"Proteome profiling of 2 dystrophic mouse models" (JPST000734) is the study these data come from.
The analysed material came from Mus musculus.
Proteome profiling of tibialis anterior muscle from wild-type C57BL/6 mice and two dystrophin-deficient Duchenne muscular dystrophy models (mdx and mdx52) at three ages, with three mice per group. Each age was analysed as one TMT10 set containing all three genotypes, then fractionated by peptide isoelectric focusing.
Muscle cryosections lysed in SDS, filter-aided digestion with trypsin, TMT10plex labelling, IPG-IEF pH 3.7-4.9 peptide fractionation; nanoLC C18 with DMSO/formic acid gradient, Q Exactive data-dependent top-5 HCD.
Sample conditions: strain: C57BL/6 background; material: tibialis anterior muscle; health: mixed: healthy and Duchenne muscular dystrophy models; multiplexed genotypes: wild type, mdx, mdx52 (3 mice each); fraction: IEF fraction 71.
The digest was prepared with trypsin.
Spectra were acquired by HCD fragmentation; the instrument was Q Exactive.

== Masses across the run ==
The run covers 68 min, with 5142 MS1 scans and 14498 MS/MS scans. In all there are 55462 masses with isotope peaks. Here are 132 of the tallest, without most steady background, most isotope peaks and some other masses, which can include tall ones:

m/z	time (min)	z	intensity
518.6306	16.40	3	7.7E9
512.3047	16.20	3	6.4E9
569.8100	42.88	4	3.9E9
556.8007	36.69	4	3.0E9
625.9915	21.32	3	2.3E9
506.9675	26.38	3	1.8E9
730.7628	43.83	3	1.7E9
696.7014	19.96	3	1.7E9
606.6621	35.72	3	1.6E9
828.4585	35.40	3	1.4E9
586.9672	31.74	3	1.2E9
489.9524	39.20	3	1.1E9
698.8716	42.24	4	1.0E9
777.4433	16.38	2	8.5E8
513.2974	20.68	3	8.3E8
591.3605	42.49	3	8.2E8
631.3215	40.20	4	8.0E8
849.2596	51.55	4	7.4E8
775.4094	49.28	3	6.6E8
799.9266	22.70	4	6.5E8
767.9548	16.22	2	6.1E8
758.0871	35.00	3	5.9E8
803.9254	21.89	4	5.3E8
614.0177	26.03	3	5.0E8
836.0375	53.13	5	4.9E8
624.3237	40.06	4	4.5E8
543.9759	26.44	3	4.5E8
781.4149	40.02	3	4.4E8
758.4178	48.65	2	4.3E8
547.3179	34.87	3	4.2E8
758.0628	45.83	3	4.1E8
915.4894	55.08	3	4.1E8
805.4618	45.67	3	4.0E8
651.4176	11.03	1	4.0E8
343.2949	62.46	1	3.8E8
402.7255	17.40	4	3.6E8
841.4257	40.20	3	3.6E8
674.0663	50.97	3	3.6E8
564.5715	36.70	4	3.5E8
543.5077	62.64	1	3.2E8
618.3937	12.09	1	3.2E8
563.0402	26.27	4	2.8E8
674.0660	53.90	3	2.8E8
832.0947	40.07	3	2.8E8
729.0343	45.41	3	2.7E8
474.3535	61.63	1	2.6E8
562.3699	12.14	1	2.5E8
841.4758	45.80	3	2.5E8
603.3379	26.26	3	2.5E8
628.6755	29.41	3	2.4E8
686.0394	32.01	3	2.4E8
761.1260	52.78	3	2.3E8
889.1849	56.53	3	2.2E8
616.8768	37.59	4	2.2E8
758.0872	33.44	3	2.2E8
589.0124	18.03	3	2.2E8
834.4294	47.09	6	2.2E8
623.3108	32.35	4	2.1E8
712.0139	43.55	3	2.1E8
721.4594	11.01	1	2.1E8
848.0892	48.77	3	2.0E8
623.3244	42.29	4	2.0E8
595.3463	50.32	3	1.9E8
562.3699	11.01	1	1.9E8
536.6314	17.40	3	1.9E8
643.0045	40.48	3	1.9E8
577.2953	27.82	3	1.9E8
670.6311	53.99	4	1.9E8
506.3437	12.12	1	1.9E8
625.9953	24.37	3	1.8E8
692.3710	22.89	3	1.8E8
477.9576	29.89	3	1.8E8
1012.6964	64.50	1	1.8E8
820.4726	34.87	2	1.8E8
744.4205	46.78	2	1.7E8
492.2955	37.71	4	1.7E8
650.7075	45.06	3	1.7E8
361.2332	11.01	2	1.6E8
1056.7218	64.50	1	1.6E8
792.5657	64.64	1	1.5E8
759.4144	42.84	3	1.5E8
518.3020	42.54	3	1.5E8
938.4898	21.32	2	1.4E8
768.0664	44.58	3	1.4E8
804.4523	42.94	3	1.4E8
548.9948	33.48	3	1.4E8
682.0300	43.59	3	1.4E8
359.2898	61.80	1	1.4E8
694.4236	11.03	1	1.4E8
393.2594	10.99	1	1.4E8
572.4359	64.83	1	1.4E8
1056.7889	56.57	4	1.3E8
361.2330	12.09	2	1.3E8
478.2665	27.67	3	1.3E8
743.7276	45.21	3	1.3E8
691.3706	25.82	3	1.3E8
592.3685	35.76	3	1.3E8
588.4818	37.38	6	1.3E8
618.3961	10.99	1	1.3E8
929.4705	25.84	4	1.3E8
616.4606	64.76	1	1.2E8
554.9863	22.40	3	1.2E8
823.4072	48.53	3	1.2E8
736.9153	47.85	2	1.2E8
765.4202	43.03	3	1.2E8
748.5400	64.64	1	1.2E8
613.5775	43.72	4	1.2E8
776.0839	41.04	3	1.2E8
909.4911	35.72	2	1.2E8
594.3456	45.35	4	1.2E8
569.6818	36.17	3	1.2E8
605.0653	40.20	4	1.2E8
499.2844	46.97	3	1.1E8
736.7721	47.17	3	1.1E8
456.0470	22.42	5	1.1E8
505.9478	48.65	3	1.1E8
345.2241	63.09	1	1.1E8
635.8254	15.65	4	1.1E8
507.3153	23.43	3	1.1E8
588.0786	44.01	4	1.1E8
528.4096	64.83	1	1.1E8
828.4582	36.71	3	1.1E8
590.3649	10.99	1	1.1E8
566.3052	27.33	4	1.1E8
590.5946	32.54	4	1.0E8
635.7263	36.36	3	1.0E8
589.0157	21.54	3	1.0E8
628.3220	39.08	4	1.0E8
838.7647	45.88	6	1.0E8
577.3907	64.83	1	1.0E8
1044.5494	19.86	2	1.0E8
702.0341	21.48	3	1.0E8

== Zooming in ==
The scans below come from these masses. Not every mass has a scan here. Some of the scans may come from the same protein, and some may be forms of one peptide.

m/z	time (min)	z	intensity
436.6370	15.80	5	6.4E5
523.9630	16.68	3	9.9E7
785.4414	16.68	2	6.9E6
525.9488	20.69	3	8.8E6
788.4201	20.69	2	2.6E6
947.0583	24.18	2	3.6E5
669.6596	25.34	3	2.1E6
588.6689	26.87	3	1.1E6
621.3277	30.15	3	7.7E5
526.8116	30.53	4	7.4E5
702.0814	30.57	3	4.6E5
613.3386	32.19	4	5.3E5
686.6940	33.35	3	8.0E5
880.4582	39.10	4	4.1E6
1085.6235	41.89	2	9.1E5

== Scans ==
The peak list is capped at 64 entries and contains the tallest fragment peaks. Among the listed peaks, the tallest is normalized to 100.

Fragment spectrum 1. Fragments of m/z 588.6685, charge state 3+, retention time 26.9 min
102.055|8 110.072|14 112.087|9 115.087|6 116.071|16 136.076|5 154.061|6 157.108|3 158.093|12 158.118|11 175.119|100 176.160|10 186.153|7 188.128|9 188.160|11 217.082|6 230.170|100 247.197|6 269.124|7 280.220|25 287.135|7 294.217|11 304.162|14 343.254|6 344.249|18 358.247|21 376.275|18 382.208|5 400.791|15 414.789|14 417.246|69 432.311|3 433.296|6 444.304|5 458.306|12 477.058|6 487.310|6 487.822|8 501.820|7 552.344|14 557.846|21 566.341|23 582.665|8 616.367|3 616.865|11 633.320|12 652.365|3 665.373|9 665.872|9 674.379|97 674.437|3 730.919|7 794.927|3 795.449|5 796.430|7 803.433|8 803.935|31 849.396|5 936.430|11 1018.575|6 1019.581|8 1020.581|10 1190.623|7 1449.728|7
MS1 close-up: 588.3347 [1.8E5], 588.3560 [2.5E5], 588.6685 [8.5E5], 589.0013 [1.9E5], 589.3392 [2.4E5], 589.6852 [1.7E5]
Match: [TMT6plex]-K[TMT6plex]QLSSETDLER
Estimated confidence: 0.99
Labelled peaks:
102.055|8[imm. E] 110.072|14[n/a] 112.087|9[imm. R-NH3] 115.087|6[n/a] 116.071|16[n/a] 136.076|5[n/a] 154.061|6[n/a] 157.108|3[y(1)-H2O] 158.093|12[y(1)-NH3] 158.118|11[n/a] 175.119|100[y(1)] 176.160|10[n/a] 186.153|7[n/a] 188.128|9[n/a] 188.160|11[n/a] 217.082|6[int SE] 230.170|100[tag ion] 247.197|6[n/a] 269.124|7[n/a] 280.220|25[n/a] 287.135|7[y(2)-NH3] 294.217|11[b(1)++] 304.162|14[y(2)] 343.254|6[n/a] 344.249|18[n/a] 358.247|21[b(2)++] 376.275|18[n/a] 382.208|5[n/a] 400.791|15[n/a] 414.789|14[b(3)++] 417.246|69[y(3)] 432.311|3[n/a] 433.296|6[n/a] 444.304|5[n/a] 458.306|12[b(4)++] 477.058|6[n/a] 487.310|6[n/a] 487.822|8[n/a] 501.820|7[b(5)++] 552.344|14[n/a] 557.846|21[n/a] 566.341|23[b(6)++] 582.665|8[p-H2O+++] 616.367|3[n/a] 616.865|11[b(7)++] 633.320|12[y(5)] 652.365|3[n/a] 665.373|9[b(8)-H2O++] 665.872|9[b(8)-NH3++] 674.379|97[b(8)++] 674.437|3[n/a] 730.919|7[b(9)++] 794.927|3[n/a] 795.449|5[b(10)++] 796.430|7[n/a] 803.433|8[n/a] 803.935|31[n/a] 849.396|5[y(7)] 936.430|11[y(8)] 1018.575|6[n/a] 1019.581|8[n/a] 1020.581|10[n/a] 1190.623|7[n/a] 1449.728|7[n/a]

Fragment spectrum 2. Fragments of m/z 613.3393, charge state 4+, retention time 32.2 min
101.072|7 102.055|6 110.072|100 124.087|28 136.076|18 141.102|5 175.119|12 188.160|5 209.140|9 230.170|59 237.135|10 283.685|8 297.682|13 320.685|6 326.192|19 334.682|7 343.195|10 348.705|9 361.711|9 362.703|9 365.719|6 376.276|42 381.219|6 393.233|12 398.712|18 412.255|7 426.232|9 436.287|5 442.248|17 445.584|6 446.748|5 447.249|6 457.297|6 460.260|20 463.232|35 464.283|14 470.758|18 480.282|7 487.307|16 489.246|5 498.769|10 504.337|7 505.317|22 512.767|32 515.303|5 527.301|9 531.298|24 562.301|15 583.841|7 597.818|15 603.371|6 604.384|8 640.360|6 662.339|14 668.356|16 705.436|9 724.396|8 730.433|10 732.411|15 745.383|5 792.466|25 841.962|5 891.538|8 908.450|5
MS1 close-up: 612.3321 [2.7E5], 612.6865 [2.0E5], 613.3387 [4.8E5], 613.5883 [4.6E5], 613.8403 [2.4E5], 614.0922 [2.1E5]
Match: [TMT6plex]-TEAHQEVVAEVHVSTVEK[TMT6plex]
Estimated confidence: 0.99
Labelled peaks:
101.072|7[imm. Q] 102.055|6[imm. E] 110.072|100[imm. H] 124.087|28[n/a] 136.076|18[n/a] 141.102|5[n/a] 175.119|12[n/a] 188.160|5[n/a] 209.140|9[int VH-CO] 230.170|59[tag ion] 237.135|10[int VH] 283.685|8[n/a] 297.682|13[n/a] 320.685|6[n/a] 326.192|19[n/a] 334.682|7[b(4)++] 343.195|10[n/a] 348.705|9[n/a] 361.711|9[n/a] 362.703|9[n/a] 365.719|6[n/a] 376.276|42[y(1)] 381.219|6[n/a] 393.233|12[n/a] 398.712|18[b(5)++] 412.255|7[n/a] 426.232|9[n/a] 436.287|5[n/a] 442.248|17[b(2)-H2O] 445.584|6[n/a] 446.748|5[n/a] 447.249|6[n/a] 457.297|6[n/a] 460.260|20[b(2)] 463.232|35[b(6)++] 464.283|14[n/a] 470.758|18[n/a] 480.282|7[n/a] 487.307|16[y(2)-H2O] 489.246|5[n/a] 498.769|10[n/a] 504.337|7[n/a] 505.317|22[y(2)] 512.767|32[b(7)++] 515.303|5[n/a] 527.301|9[n/a] 531.298|24[b(3)] 562.301|15[b(8)++] 583.841|7[n/a] 597.818|15[b(9)++] 603.371|6[n/a] 604.384|8[y(3)] 640.360|6[a(4)] 662.339|14[b(10)++] 668.356|16[b(4)] 705.436|9[y(4)] 724.396|8[n/a] 730.433|10[n/a] 732.411|15[n/a] 745.383|5[n/a] 792.466|25[y(5)] 841.962|5[n/a] 891.538|8[y(6)] 908.450|5[n/a]

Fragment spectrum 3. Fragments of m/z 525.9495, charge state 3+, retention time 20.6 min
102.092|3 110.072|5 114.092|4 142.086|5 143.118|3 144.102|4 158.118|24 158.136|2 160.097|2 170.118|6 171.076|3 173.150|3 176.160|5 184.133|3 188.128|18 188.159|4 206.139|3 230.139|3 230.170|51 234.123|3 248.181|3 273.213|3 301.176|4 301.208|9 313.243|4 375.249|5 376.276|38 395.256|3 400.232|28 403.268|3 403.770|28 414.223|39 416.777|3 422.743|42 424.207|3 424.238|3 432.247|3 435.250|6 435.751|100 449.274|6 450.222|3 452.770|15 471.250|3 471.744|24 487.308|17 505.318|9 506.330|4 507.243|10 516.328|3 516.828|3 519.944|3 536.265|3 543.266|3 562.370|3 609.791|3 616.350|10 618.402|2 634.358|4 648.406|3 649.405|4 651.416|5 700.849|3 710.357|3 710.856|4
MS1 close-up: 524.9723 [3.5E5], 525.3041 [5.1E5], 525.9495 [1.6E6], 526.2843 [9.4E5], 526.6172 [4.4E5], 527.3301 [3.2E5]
Match: [TMT6plex]-AMK[TMT6plex]DEEK[TMT6plex] plus a calcium ion in place of two protons (+37.947 Da), site not determined
Estimated confidence: 0.90
Labelled peaks:
102.092|3[n/a] 110.072|5[n/a] 114.092|4[n/a] 142.086|5[n/a] 143.118|3[n/a] 144.102|4[n/a] 158.118|24[n/a] 158.136|2[n/a] 160.097|2[n/a] 170.118|6[n/a] 171.076|3[n/a] 173.150|3[n/a] 176.160|5[n/a] 184.133|3[n/a] 188.128|18[n/a] 188.159|4[n/a] 206.139|3[n/a] 230.139|3[n/a] 230.170|51[tag ion] 234.123|3[n/a] 248.181|3[n/a] 273.213|3[a(1)] 301.176|4[n/a] 301.208|9[b(1)] 313.243|4[n/a] 375.249|5[n/a] 376.276|38[y(1)] 395.256|3[b(3)++] 400.232|28[n/a] 403.268|3[n/a] 403.770|28[n/a] 414.223|39[n/a] 416.777|3[n/a] 422.743|42[n/a] 424.207|3[n/a] 424.238|3[n/a] 432.247|3[b(2)] 435.250|6[n/a] 435.751|100[n/a] 449.274|6[n/a] 450.222|3[n/a] 452.770|15[b(4)++] 471.250|3[n/a] 471.744|24[n/a] 487.308|17[y(2)-H2O] 505.318|9[y(2)] 506.330|4[n/a] 507.243|10[n/a] 516.328|3[n/a] 516.828|3[n/a] 519.944|3[p-H2O+++] 536.265|3[b(5)++] 543.266|3[n/a] 562.370|3[n/a] 609.791|3[n/a] 616.350|10[n/a] 618.402|2[n/a] 634.358|4[n/a] 648.406|3[n/a] 649.405|4[n/a] 651.416|5[n/a] 700.849|3[n/a] 710.357|3[n/a] 710.856|4[n/a]

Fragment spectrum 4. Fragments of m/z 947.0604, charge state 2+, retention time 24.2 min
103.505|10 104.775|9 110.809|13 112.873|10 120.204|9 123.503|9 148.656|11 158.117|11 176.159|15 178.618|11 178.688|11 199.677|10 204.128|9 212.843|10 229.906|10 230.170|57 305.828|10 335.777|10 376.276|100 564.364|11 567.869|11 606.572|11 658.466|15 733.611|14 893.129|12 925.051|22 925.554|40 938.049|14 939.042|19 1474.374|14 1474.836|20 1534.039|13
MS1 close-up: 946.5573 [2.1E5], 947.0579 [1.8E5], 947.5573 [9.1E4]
Match: no peptide assigned

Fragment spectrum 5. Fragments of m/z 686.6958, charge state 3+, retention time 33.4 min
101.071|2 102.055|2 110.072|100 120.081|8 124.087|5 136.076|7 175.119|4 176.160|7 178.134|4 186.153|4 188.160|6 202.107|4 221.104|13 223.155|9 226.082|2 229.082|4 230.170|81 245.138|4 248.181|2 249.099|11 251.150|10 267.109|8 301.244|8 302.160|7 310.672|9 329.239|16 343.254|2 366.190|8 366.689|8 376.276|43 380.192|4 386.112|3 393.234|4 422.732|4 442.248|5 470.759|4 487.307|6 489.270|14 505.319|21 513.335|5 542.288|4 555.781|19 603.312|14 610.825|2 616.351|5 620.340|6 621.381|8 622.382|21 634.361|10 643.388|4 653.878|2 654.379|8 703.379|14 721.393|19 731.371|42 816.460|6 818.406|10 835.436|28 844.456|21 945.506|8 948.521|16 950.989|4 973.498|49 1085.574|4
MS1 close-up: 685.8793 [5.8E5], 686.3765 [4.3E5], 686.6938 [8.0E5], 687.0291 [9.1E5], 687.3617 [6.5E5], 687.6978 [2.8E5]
Match: [TMT6plex]-VC[Carbamidomethyl]NQLEHLNSEEK[TMT6plex]
Estimated confidence: 0.99
Labelled peaks:
101.071|2[imm. Q] 102.055|2[imm. E] 110.072|100[imm. H] 120.081|8[n/a] 124.087|5[n/a] 136.076|7[n/a] 175.119|4[n/a] 176.160|7[n/a] 178.134|4[n/a] 186.153|4[n/a] 188.160|6[n/a] 202.107|4[n/a] 221.104|13[n/a] 223.155|9[int HL-CO] 226.082|2[n/a] 229.082|4[n/a] 230.170|81[tag ion] 245.138|4[n/a] 248.181|2[n/a] 249.099|11[int EH-H2O] 251.150|10[int HL] 267.109|8[int EH] 301.244|8[a(1)] 302.160|7[n/a] 310.672|9[n/a] 329.239|16[b(1)] 343.254|2[n/a] 366.190|8[n/a] 366.689|8[n/a] 376.276|43[y(1)] 380.192|4[int LEH] 386.112|3[n/a] 393.234|4[n/a] 422.732|4[n/a] 442.248|5[n/a] 470.759|4[n/a] 487.307|6[y(2)-H2O] 489.270|14[b(2)] 505.319|21[y(2)] 513.335|5[n/a] 542.288|4[n/a] 555.781|19[b(7)++] 603.312|14[b(3)] 610.825|2[n/a] 616.351|5[y(3)-H2O] 620.340|6[n/a] 621.381|8[n/a] 622.382|21[n/a] 634.361|10[y(3)] 643.388|4[n/a] 653.878|2[n/a] 654.379|8[n/a] 703.379|14[y(4)-H2O] 721.393|19[y(4)] 731.371|42[b(4)] 816.460|6[a(5)] 818.406|10[y(5)-NH3] 835.436|28[y(5)] 844.456|21[b(5)] 945.506|8[a(6)] 948.521|16[y(6)] 950.989|4[n/a] 973.498|49[b(6)] 1085.574|4[y(7)]

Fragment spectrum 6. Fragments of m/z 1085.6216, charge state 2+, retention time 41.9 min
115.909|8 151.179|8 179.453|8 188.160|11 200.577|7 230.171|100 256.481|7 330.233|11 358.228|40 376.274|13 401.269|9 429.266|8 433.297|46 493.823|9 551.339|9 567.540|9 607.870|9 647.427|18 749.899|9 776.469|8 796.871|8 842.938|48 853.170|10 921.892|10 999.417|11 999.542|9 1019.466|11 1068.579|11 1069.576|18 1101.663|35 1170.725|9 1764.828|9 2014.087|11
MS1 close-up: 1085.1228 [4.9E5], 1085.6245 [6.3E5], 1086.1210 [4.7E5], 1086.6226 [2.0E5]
Match: [TMT6plex]-QASLK[TMT6plex]DYEETIGK[TMT6plex] isolated at M+1
Estimated confidence: 0.99
Labelled peaks:
115.909|8[n/a] 151.179|8[n/a] 179.453|8[n/a] 188.160|11[n/a] 200.577|7[n/a] 230.171|100[tag ion] 256.481|7[n/a] 330.233|11[a(1)] 358.228|40[b(1)] 376.274|13[y(1)] 401.269|9[a(2)] 429.266|8[b(2)] 433.297|46[y(2)] 493.823|9[n/a] 551.339|9[b(6)++] 567.540|9[n/a] 607.870|9[n/a] 647.427|18[y(4)] 749.899|9[n/a] 776.469|8[y(5)] 796.871|8[n/a] 842.938|48[n/a] 853.170|10[n/a] 921.892|10[n/a] 999.417|11[n/a] 999.542|9[n/a] 1019.466|11[n/a] 1068.579|11[y(7)] 1069.576|18[y(7) M+1] 1101.663|35[b(6)] 1170.725|9[n/a] 1764.828|9[n/a] 2014.087|11[n/a]

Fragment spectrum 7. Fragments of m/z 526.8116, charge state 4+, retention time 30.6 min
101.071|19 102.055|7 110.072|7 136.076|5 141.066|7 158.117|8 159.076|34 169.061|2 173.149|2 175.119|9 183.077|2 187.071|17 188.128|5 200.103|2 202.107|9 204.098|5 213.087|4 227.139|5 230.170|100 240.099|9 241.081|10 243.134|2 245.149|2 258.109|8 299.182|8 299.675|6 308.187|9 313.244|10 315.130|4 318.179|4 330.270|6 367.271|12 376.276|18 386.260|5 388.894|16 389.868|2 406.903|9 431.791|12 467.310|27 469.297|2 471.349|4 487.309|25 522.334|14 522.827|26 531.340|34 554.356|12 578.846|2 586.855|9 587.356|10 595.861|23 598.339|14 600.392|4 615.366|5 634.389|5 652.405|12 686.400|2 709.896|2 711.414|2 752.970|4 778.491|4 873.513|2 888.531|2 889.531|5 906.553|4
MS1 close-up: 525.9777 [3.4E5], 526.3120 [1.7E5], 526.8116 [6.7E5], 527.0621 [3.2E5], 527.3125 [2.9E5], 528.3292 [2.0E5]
Match: DAQEK[TMT6plex]LEQAEK[TMT6plex]K[TMT6plex]
Estimated confidence: 0.99
Labelled peaks:
101.071|19[imm. Q] 102.055|7[imm. E] 110.072|7[n/a] 136.076|5[n/a] 141.066|7[n/a] 158.117|8[n/a] 159.076|34[a(2)] 169.061|2[b(2)-H2O] 173.149|2[n/a] 175.119|9[n/a] 183.077|2[n/a] 187.071|17[b(2)] 188.128|5[n/a] 200.103|2[int AQ] 202.107|9[n/a] 204.098|5[n/a] 213.087|4[n/a] 227.139|5[n/a] 230.170|100[tag ion] 240.099|9[int QE-H2O] 241.081|10[n/a] 243.134|2[int LE] 245.149|2[n/a] 258.109|8[int QE] 299.182|8[n/a] 299.675|6[n/a] 308.187|9[n/a] 313.244|10[n/a] 315.130|4[b(3)] 318.179|4[n/a] 330.270|6[n/a] 367.271|12[y(2)++] 376.276|18[y(1)] 386.260|5[n/a] 388.894|16[n/a] 389.868|2[n/a] 406.903|9[n/a] 431.791|12[y(3)++] 467.310|27[y(4)++] 469.297|2[int EK[TMT6plex]-H2O] 471.349|4[int K[TMT6plex]L] 487.309|25[int EK[TMT6plex]] 522.334|14[y(5)-H2O++] 522.827|26[y(5)-NH3++] 531.340|34[y(5)++] 554.356|12[y(8)+++] 578.846|2[n/a] 586.855|9[y(6)-H2O++] 587.356|10[y(6)-H2O++ M+1] 595.861|23[y(6)++] 598.339|14[n/a] 600.392|4[int EK[TMT6plex]L] 615.366|5[int QEK[TMT6plex]] 634.389|5[n/a] 652.405|12[y(7)++] 686.400|2[int AQEK[TMT6plex]] 709.896|2[n/a] 711.414|2[n/a] 752.970|4[n/a] 778.491|4[n/a] 873.513|2[n/a] 888.531|2[n/a] 889.531|5[n/a] 906.553|4[n/a]

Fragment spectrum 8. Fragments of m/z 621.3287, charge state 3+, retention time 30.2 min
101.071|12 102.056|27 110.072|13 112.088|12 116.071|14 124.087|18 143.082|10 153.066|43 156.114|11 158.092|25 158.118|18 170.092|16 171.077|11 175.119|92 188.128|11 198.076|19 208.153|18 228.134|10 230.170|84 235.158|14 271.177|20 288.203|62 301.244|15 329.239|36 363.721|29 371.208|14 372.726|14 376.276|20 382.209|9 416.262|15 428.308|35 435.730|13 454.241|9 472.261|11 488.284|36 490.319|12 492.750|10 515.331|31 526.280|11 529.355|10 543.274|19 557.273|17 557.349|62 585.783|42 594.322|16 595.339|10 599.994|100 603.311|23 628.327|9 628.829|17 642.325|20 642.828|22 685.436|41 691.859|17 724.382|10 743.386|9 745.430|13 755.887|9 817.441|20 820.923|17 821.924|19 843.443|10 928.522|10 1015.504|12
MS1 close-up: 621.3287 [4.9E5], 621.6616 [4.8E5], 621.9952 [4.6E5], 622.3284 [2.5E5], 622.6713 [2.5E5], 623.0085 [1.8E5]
Match: [TMT6plex]-M[Oxidation]REEE[Methyl]NEGIVQLR
Estimated confidence: 0.30
Other contenders: [TMT6plex]-M[Oxidation]REE[Methyl]ENEGIVQLR 0.25; [TMT6plex]-M[Oxidation]RE[Methyl]EENEGIVQLR 0.25
Labelled peaks (first sequence):
101.071|12[imm. Q] 102.056|27[imm. E] 110.072|13[n/a] 112.088|12[imm. R-NH3] 116.071|14[n/a] 124.087|18[n/a] 143.082|10[n/a] 153.066|43[n/a] 156.114|11[n/a] 158.092|25[y(1)-NH3] 158.118|18[n/a] 170.092|16[n/a] 171.077|11[n/a] 175.119|92[y(1)] 188.128|11[n/a] 198.076|19[n/a] 208.153|18[n/a] 228.134|10[n/a] 230.170|84[tag ion] 235.158|14[n/a] 271.177|20[y(2)-NH3] 288.203|62[y(2)] 301.244|15[n/a] 329.239|36[n/a] 363.721|29[n/a] 371.208|14[n/a] 372.726|14[n/a] 376.276|20[n/a] 382.209|9[n/a] 416.262|15[y(3)] 428.308|35[n/a] 435.730|13[n/a] 454.241|9[n/a] 472.261|11[n/a] 488.284|36[n/a] 490.319|12[n/a] 492.750|10[n/a] 515.331|31[y(4)] 526.280|11[n/a] 529.355|10[n/a] 543.274|19[n/a] 557.273|17[n/a] 557.349|62[n/a] 585.783|42[n/a] 594.322|16[n/a] 595.339|10[n/a] 599.994|100[p-CH4SO+++] 603.311|23[n/a] 628.327|9[n/a] 628.829|17[n/a] 642.325|20[n/a] 642.828|22[n/a] 685.436|41[y(6)] 691.859|17[n/a] 724.382|10[n/a] 743.386|9[y(12)++] 745.430|13[n/a] 755.887|9[n/a] 817.441|20[n/a] 820.923|17[n/a] 821.924|19[n/a] 843.443|10[n/a] 928.522|10[y(8)] 1015.504|12[n/a]

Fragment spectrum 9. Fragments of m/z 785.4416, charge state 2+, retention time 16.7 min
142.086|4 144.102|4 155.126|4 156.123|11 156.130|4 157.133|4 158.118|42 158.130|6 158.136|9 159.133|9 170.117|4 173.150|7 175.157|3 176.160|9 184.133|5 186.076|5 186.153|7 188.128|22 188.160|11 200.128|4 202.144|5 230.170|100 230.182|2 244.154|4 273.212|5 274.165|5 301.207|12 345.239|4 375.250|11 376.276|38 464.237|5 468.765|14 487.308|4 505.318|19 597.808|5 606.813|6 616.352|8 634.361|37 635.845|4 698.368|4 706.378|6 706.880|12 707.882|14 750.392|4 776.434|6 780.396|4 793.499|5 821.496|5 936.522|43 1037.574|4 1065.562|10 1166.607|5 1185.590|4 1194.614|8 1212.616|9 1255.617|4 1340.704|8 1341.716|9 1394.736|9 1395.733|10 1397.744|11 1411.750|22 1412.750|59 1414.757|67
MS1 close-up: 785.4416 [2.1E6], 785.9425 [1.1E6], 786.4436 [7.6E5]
Relative to scan 3, this peptide measures about 5.96 Da lighter. Recurring here: that scan's b(1), y(1) and y(2).
Match: [TMT6plex]-AM[Dioxidation]K[TMT6plex]DEEK[TMT6plex]
Estimated confidence: 0.90
Labelled peaks:
142.086|4[n/a] 144.102|4[n/a] 155.126|4[n/a] 156.123|11[n/a] 156.130|4[n/a] 157.133|4[n/a] 158.118|42[n/a] 158.130|6[n/a] 158.136|9[n/a] 159.133|9[n/a] 170.117|4[n/a] 173.150|7[n/a] 175.157|3[n/a] 176.160|9[n/a] 184.133|5[n/a] 186.076|5[n/a] 186.153|7[n/a] 188.128|22[n/a] 188.160|11[n/a] 200.128|4[n/a] 202.144|5[n/a] 230.170|100[tag ion] 230.182|2[n/a] 244.154|4[n/a] 273.212|5[a(1)] 274.165|5[n/a] 301.207|12[b(1)] 345.239|4[n/a] 375.250|11[n/a] 376.276|38[y(1)] 464.237|5[b(2)] 468.765|14[b(4)++] 487.308|4[y(2)-H2O] 505.318|19[y(2)] 597.808|5[b(6)++] 606.813|6[n/a] 616.352|8[y(3)-H2O] 634.361|37[y(3)] 635.845|4[n/a] 698.368|4[n/a] 706.378|6[n/a] 706.880|12[n/a] 707.882|14[n/a] 750.392|4[n/a] 776.434|6[p-H2O++] 780.396|4[n/a] 793.499|5[a(3)] 821.496|5[b(3)] 936.522|43[b(4)] 1037.574|4[a(5)] 1065.562|10[b(5)] 1166.607|5[a(6)] 1185.590|4[n/a] 1194.614|8[b(6)] 1212.616|9[n/a] 1255.617|4[n/a] 1340.704|8[n/a] 1341.716|9[n/a] 1394.736|9[n/a] 1395.733|10[n/a] 1397.744|11[n/a] 1411.750|22[n/a] 1412.750|59[n/a] 1414.757|67[n/a]

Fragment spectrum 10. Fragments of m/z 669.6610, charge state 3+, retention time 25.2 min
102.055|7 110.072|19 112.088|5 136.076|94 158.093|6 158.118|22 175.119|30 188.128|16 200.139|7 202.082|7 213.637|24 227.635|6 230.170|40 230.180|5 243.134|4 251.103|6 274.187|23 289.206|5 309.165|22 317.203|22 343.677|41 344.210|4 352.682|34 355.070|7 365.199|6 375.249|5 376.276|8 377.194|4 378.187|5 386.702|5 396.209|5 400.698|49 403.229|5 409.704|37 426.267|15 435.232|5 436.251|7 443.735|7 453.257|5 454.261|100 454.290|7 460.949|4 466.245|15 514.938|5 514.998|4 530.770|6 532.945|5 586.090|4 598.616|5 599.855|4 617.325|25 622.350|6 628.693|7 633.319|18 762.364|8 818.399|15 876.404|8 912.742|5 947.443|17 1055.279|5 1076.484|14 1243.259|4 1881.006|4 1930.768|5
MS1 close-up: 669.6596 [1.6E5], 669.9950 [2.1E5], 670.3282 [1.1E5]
Match: [TMT6plex]-SHYSNIEANESE[Methyl]EVR
Estimated confidence: 0.80
Other contenders: [TMT6plex]-SHYSNIEANESEE[Methyl]VR 0.05
Labelled peaks (first sequence):
102.055|7[imm. E] 110.072|19[imm. H] 112.088|5[imm. R-NH3] 136.076|94[imm. Y] 158.093|6[y(1)-NH3] 158.118|22[n/a] 175.119|30[y(1)] 188.128|16[n/a] 200.139|7[n/a] 202.082|7[int SN] 213.637|24[n/a] 227.635|6[b(2)++] 230.170|40[tag ion] 230.180|5[n/a] 243.134|4[int IE] 251.103|6[int YS] 274.187|23[y(2)] 289.206|5[a(1)] 309.165|22[b(3)++] 317.203|22[b(1)] 343.677|41[b(4)-H2O++] 344.210|4[n/a] 352.682|34[b(4)++] 355.070|7[n/a] 365.199|6[n/a] 375.249|5[n/a] 376.276|8[n/a] 377.194|4[n/a] 378.187|5[n/a] 386.702|5[n/a] 396.209|5[n/a] 400.698|49[b(5)-H2O++] 403.229|5[y(3)] 409.704|37[b(5)++] 426.267|15[a(2)] 435.232|5[n/a] 436.251|7[b(2)-H2O] 443.735|7[n/a] 453.257|5[n/a] 454.261|100[b(2)] 454.290|7[n/a] 460.949|4[n/a] 466.245|15[b(6)++] 514.938|5[n/a] 514.998|4[n/a] 530.770|6[b(7)++] 532.945|5[n/a] 586.090|4[n/a] 598.616|5[n/a] 599.855|4[n/a] 617.325|25[b(3)] 622.350|6[n/a] 628.693|7[n/a] 633.319|18[y(5)] 762.364|8[y(6)] 818.399|15[b(5)] 876.404|8[y(7)] 912.742|5[n/a] 947.443|17[y(8)] 1055.279|5[n/a] 1076.484|14[y(9)] 1243.259|4[n/a] 1881.006|4[n/a] 1930.768|5[n/a]

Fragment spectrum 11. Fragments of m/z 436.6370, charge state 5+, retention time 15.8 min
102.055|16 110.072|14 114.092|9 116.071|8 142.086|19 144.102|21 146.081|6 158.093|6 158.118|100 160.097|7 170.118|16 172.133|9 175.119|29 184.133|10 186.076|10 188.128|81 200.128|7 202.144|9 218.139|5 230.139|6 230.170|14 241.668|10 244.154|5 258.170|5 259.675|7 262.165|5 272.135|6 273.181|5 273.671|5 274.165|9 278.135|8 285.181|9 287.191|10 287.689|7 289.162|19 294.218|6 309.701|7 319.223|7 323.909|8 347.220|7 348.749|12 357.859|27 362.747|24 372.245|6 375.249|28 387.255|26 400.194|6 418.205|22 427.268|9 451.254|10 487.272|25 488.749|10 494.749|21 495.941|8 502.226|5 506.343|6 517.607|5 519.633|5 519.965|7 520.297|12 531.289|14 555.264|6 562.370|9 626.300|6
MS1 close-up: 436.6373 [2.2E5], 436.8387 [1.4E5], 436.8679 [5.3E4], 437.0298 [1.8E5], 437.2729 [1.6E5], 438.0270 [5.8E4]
Match: [TMT6plex]-AADESERGM[Oxidation]K[TMT6plex]VIENR
Estimated confidence: 0.99
Labelled peaks:
102.055|16[imm. E] 110.072|14[n/a] 114.092|9[n/a] 116.071|8[n/a] 142.086|19[n/a] 144.102|21[n/a] 146.081|6[n/a] 158.093|6[y(1)-NH3] 158.118|100[n/a] 160.097|7[n/a] 170.118|16[n/a] 172.133|9[n/a] 175.119|29[y(1)] 184.133|10[n/a] 186.076|10[n/a] 188.128|81[n/a] 200.128|7[n/a] 202.144|9[n/a] 218.139|5[n/a] 230.139|6[n/a] 230.170|14[tag ion] 241.668|10[n/a] 244.154|5[n/a] 258.170|5[n/a] 259.675|7[n/a] 262.165|5[n/a] 272.135|6[y(2)-NH3] 273.181|5[n/a] 273.671|5[n/a] 274.165|9[n/a] 278.135|8[n/a] 285.181|9[n/a] 287.191|10[n/a] 287.689|7[n/a] 289.162|19[y(2)] 294.218|6[n/a] 309.701|7[n/a] 319.223|7[n/a] 323.909|8[n/a] 347.220|7[n/a] 348.749|12[n/a] 357.859|27[n/a] 362.747|24[n/a] 372.245|6[b(2)] 375.249|28[n/a] 387.255|26[n/a] 400.194|6[y(3)-H2O] 418.205|22[y(3)] 427.268|9[n/a] 451.254|10[n/a] 487.272|25[b(3)] 488.749|10[n/a] 494.749|21[b(7)++] 495.941|8[n/a] 502.226|5[n/a] 506.343|6[n/a] 517.607|5[n/a] 519.633|5[n/a] 519.965|7[n/a] 520.297|12[n/a] 531.289|14[y(4)] 555.264|6[n/a] 562.370|9[n/a] 626.300|6[n/a]

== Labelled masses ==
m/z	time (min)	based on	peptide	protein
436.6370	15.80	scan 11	[TMT6plex]-AADESERGM[Oxidation]K[TMT6plex]VIENR	Tpm2 (or a close relative)
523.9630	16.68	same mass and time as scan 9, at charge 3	[TMT6plex]-AM[Dioxidation]K[TMT6plex]DEEK[TMT6plex]	Tpm2 (or a close relative)
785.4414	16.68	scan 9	[TMT6plex]-AM[Dioxidation]K[TMT6plex]DEEK[TMT6plex]	Tpm2 (or a close relative)
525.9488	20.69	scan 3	[TMT6plex]-AMK[TMT6plex]DEEK[TMT6plex] with a calcium ion in place of two protons (+37.947 Da) (unlocalised)	Tpm2 (or a close relative)
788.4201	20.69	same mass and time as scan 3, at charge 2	[TMT6plex]-AMK[TMT6plex]DEEK[TMT6plex], carrying a calcium ion in place of two protons (+37.947 Da) at an undetermined site	Tpm2 (or a close relative)
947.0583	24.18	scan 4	unknown	-
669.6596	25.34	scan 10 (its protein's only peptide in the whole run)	[TMT6plex]-SHYSNIEANESE[Methyl]EVR (site uncertain)	Capns1 (rests on one peptide)
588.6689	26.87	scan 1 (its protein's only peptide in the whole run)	[TMT6plex]-K[TMT6plex]QLSSETDLER	Wfs1 (rests on one peptide)
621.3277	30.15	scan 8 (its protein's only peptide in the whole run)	[TMT6plex]-M[Oxidation]REEE[Methyl]NEGIVQLR (site uncertain)	Cul5 (rests on one peptide)
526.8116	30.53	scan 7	DAQEK[TMT6plex]LEQAEK[TMT6plex]K[TMT6plex]	Tpm2
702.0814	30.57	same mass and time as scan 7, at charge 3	DAQEK[TMT6plex]LEQAEK[TMT6plex]K[TMT6plex]	Tpm2
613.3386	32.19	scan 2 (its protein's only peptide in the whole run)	[TMT6plex]-TEAHQEVVAEVHVSTVEK[TMT6plex]	Akap12 (rests on one peptide)
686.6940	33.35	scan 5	[TMT6plex]-VC[Carbamidomethyl]NQLEHLNSEEK[TMT6plex]	a variant or close relative of Ifit3
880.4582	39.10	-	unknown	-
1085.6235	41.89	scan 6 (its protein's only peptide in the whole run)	[TMT6plex]-QASLK[TMT6plex]DYEETIGK[TMT6plex] isolated at M+1	Aldh7a1 (rests on one peptide)

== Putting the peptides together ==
- Scans 3, 7, 9 and 11: 3 peptides of Tropomyosin beta chain (Tpm2, P58774). These scans cover residues 66-77 and 119-140 of its 284 residues. 2 of the peptides could also come from a close relative.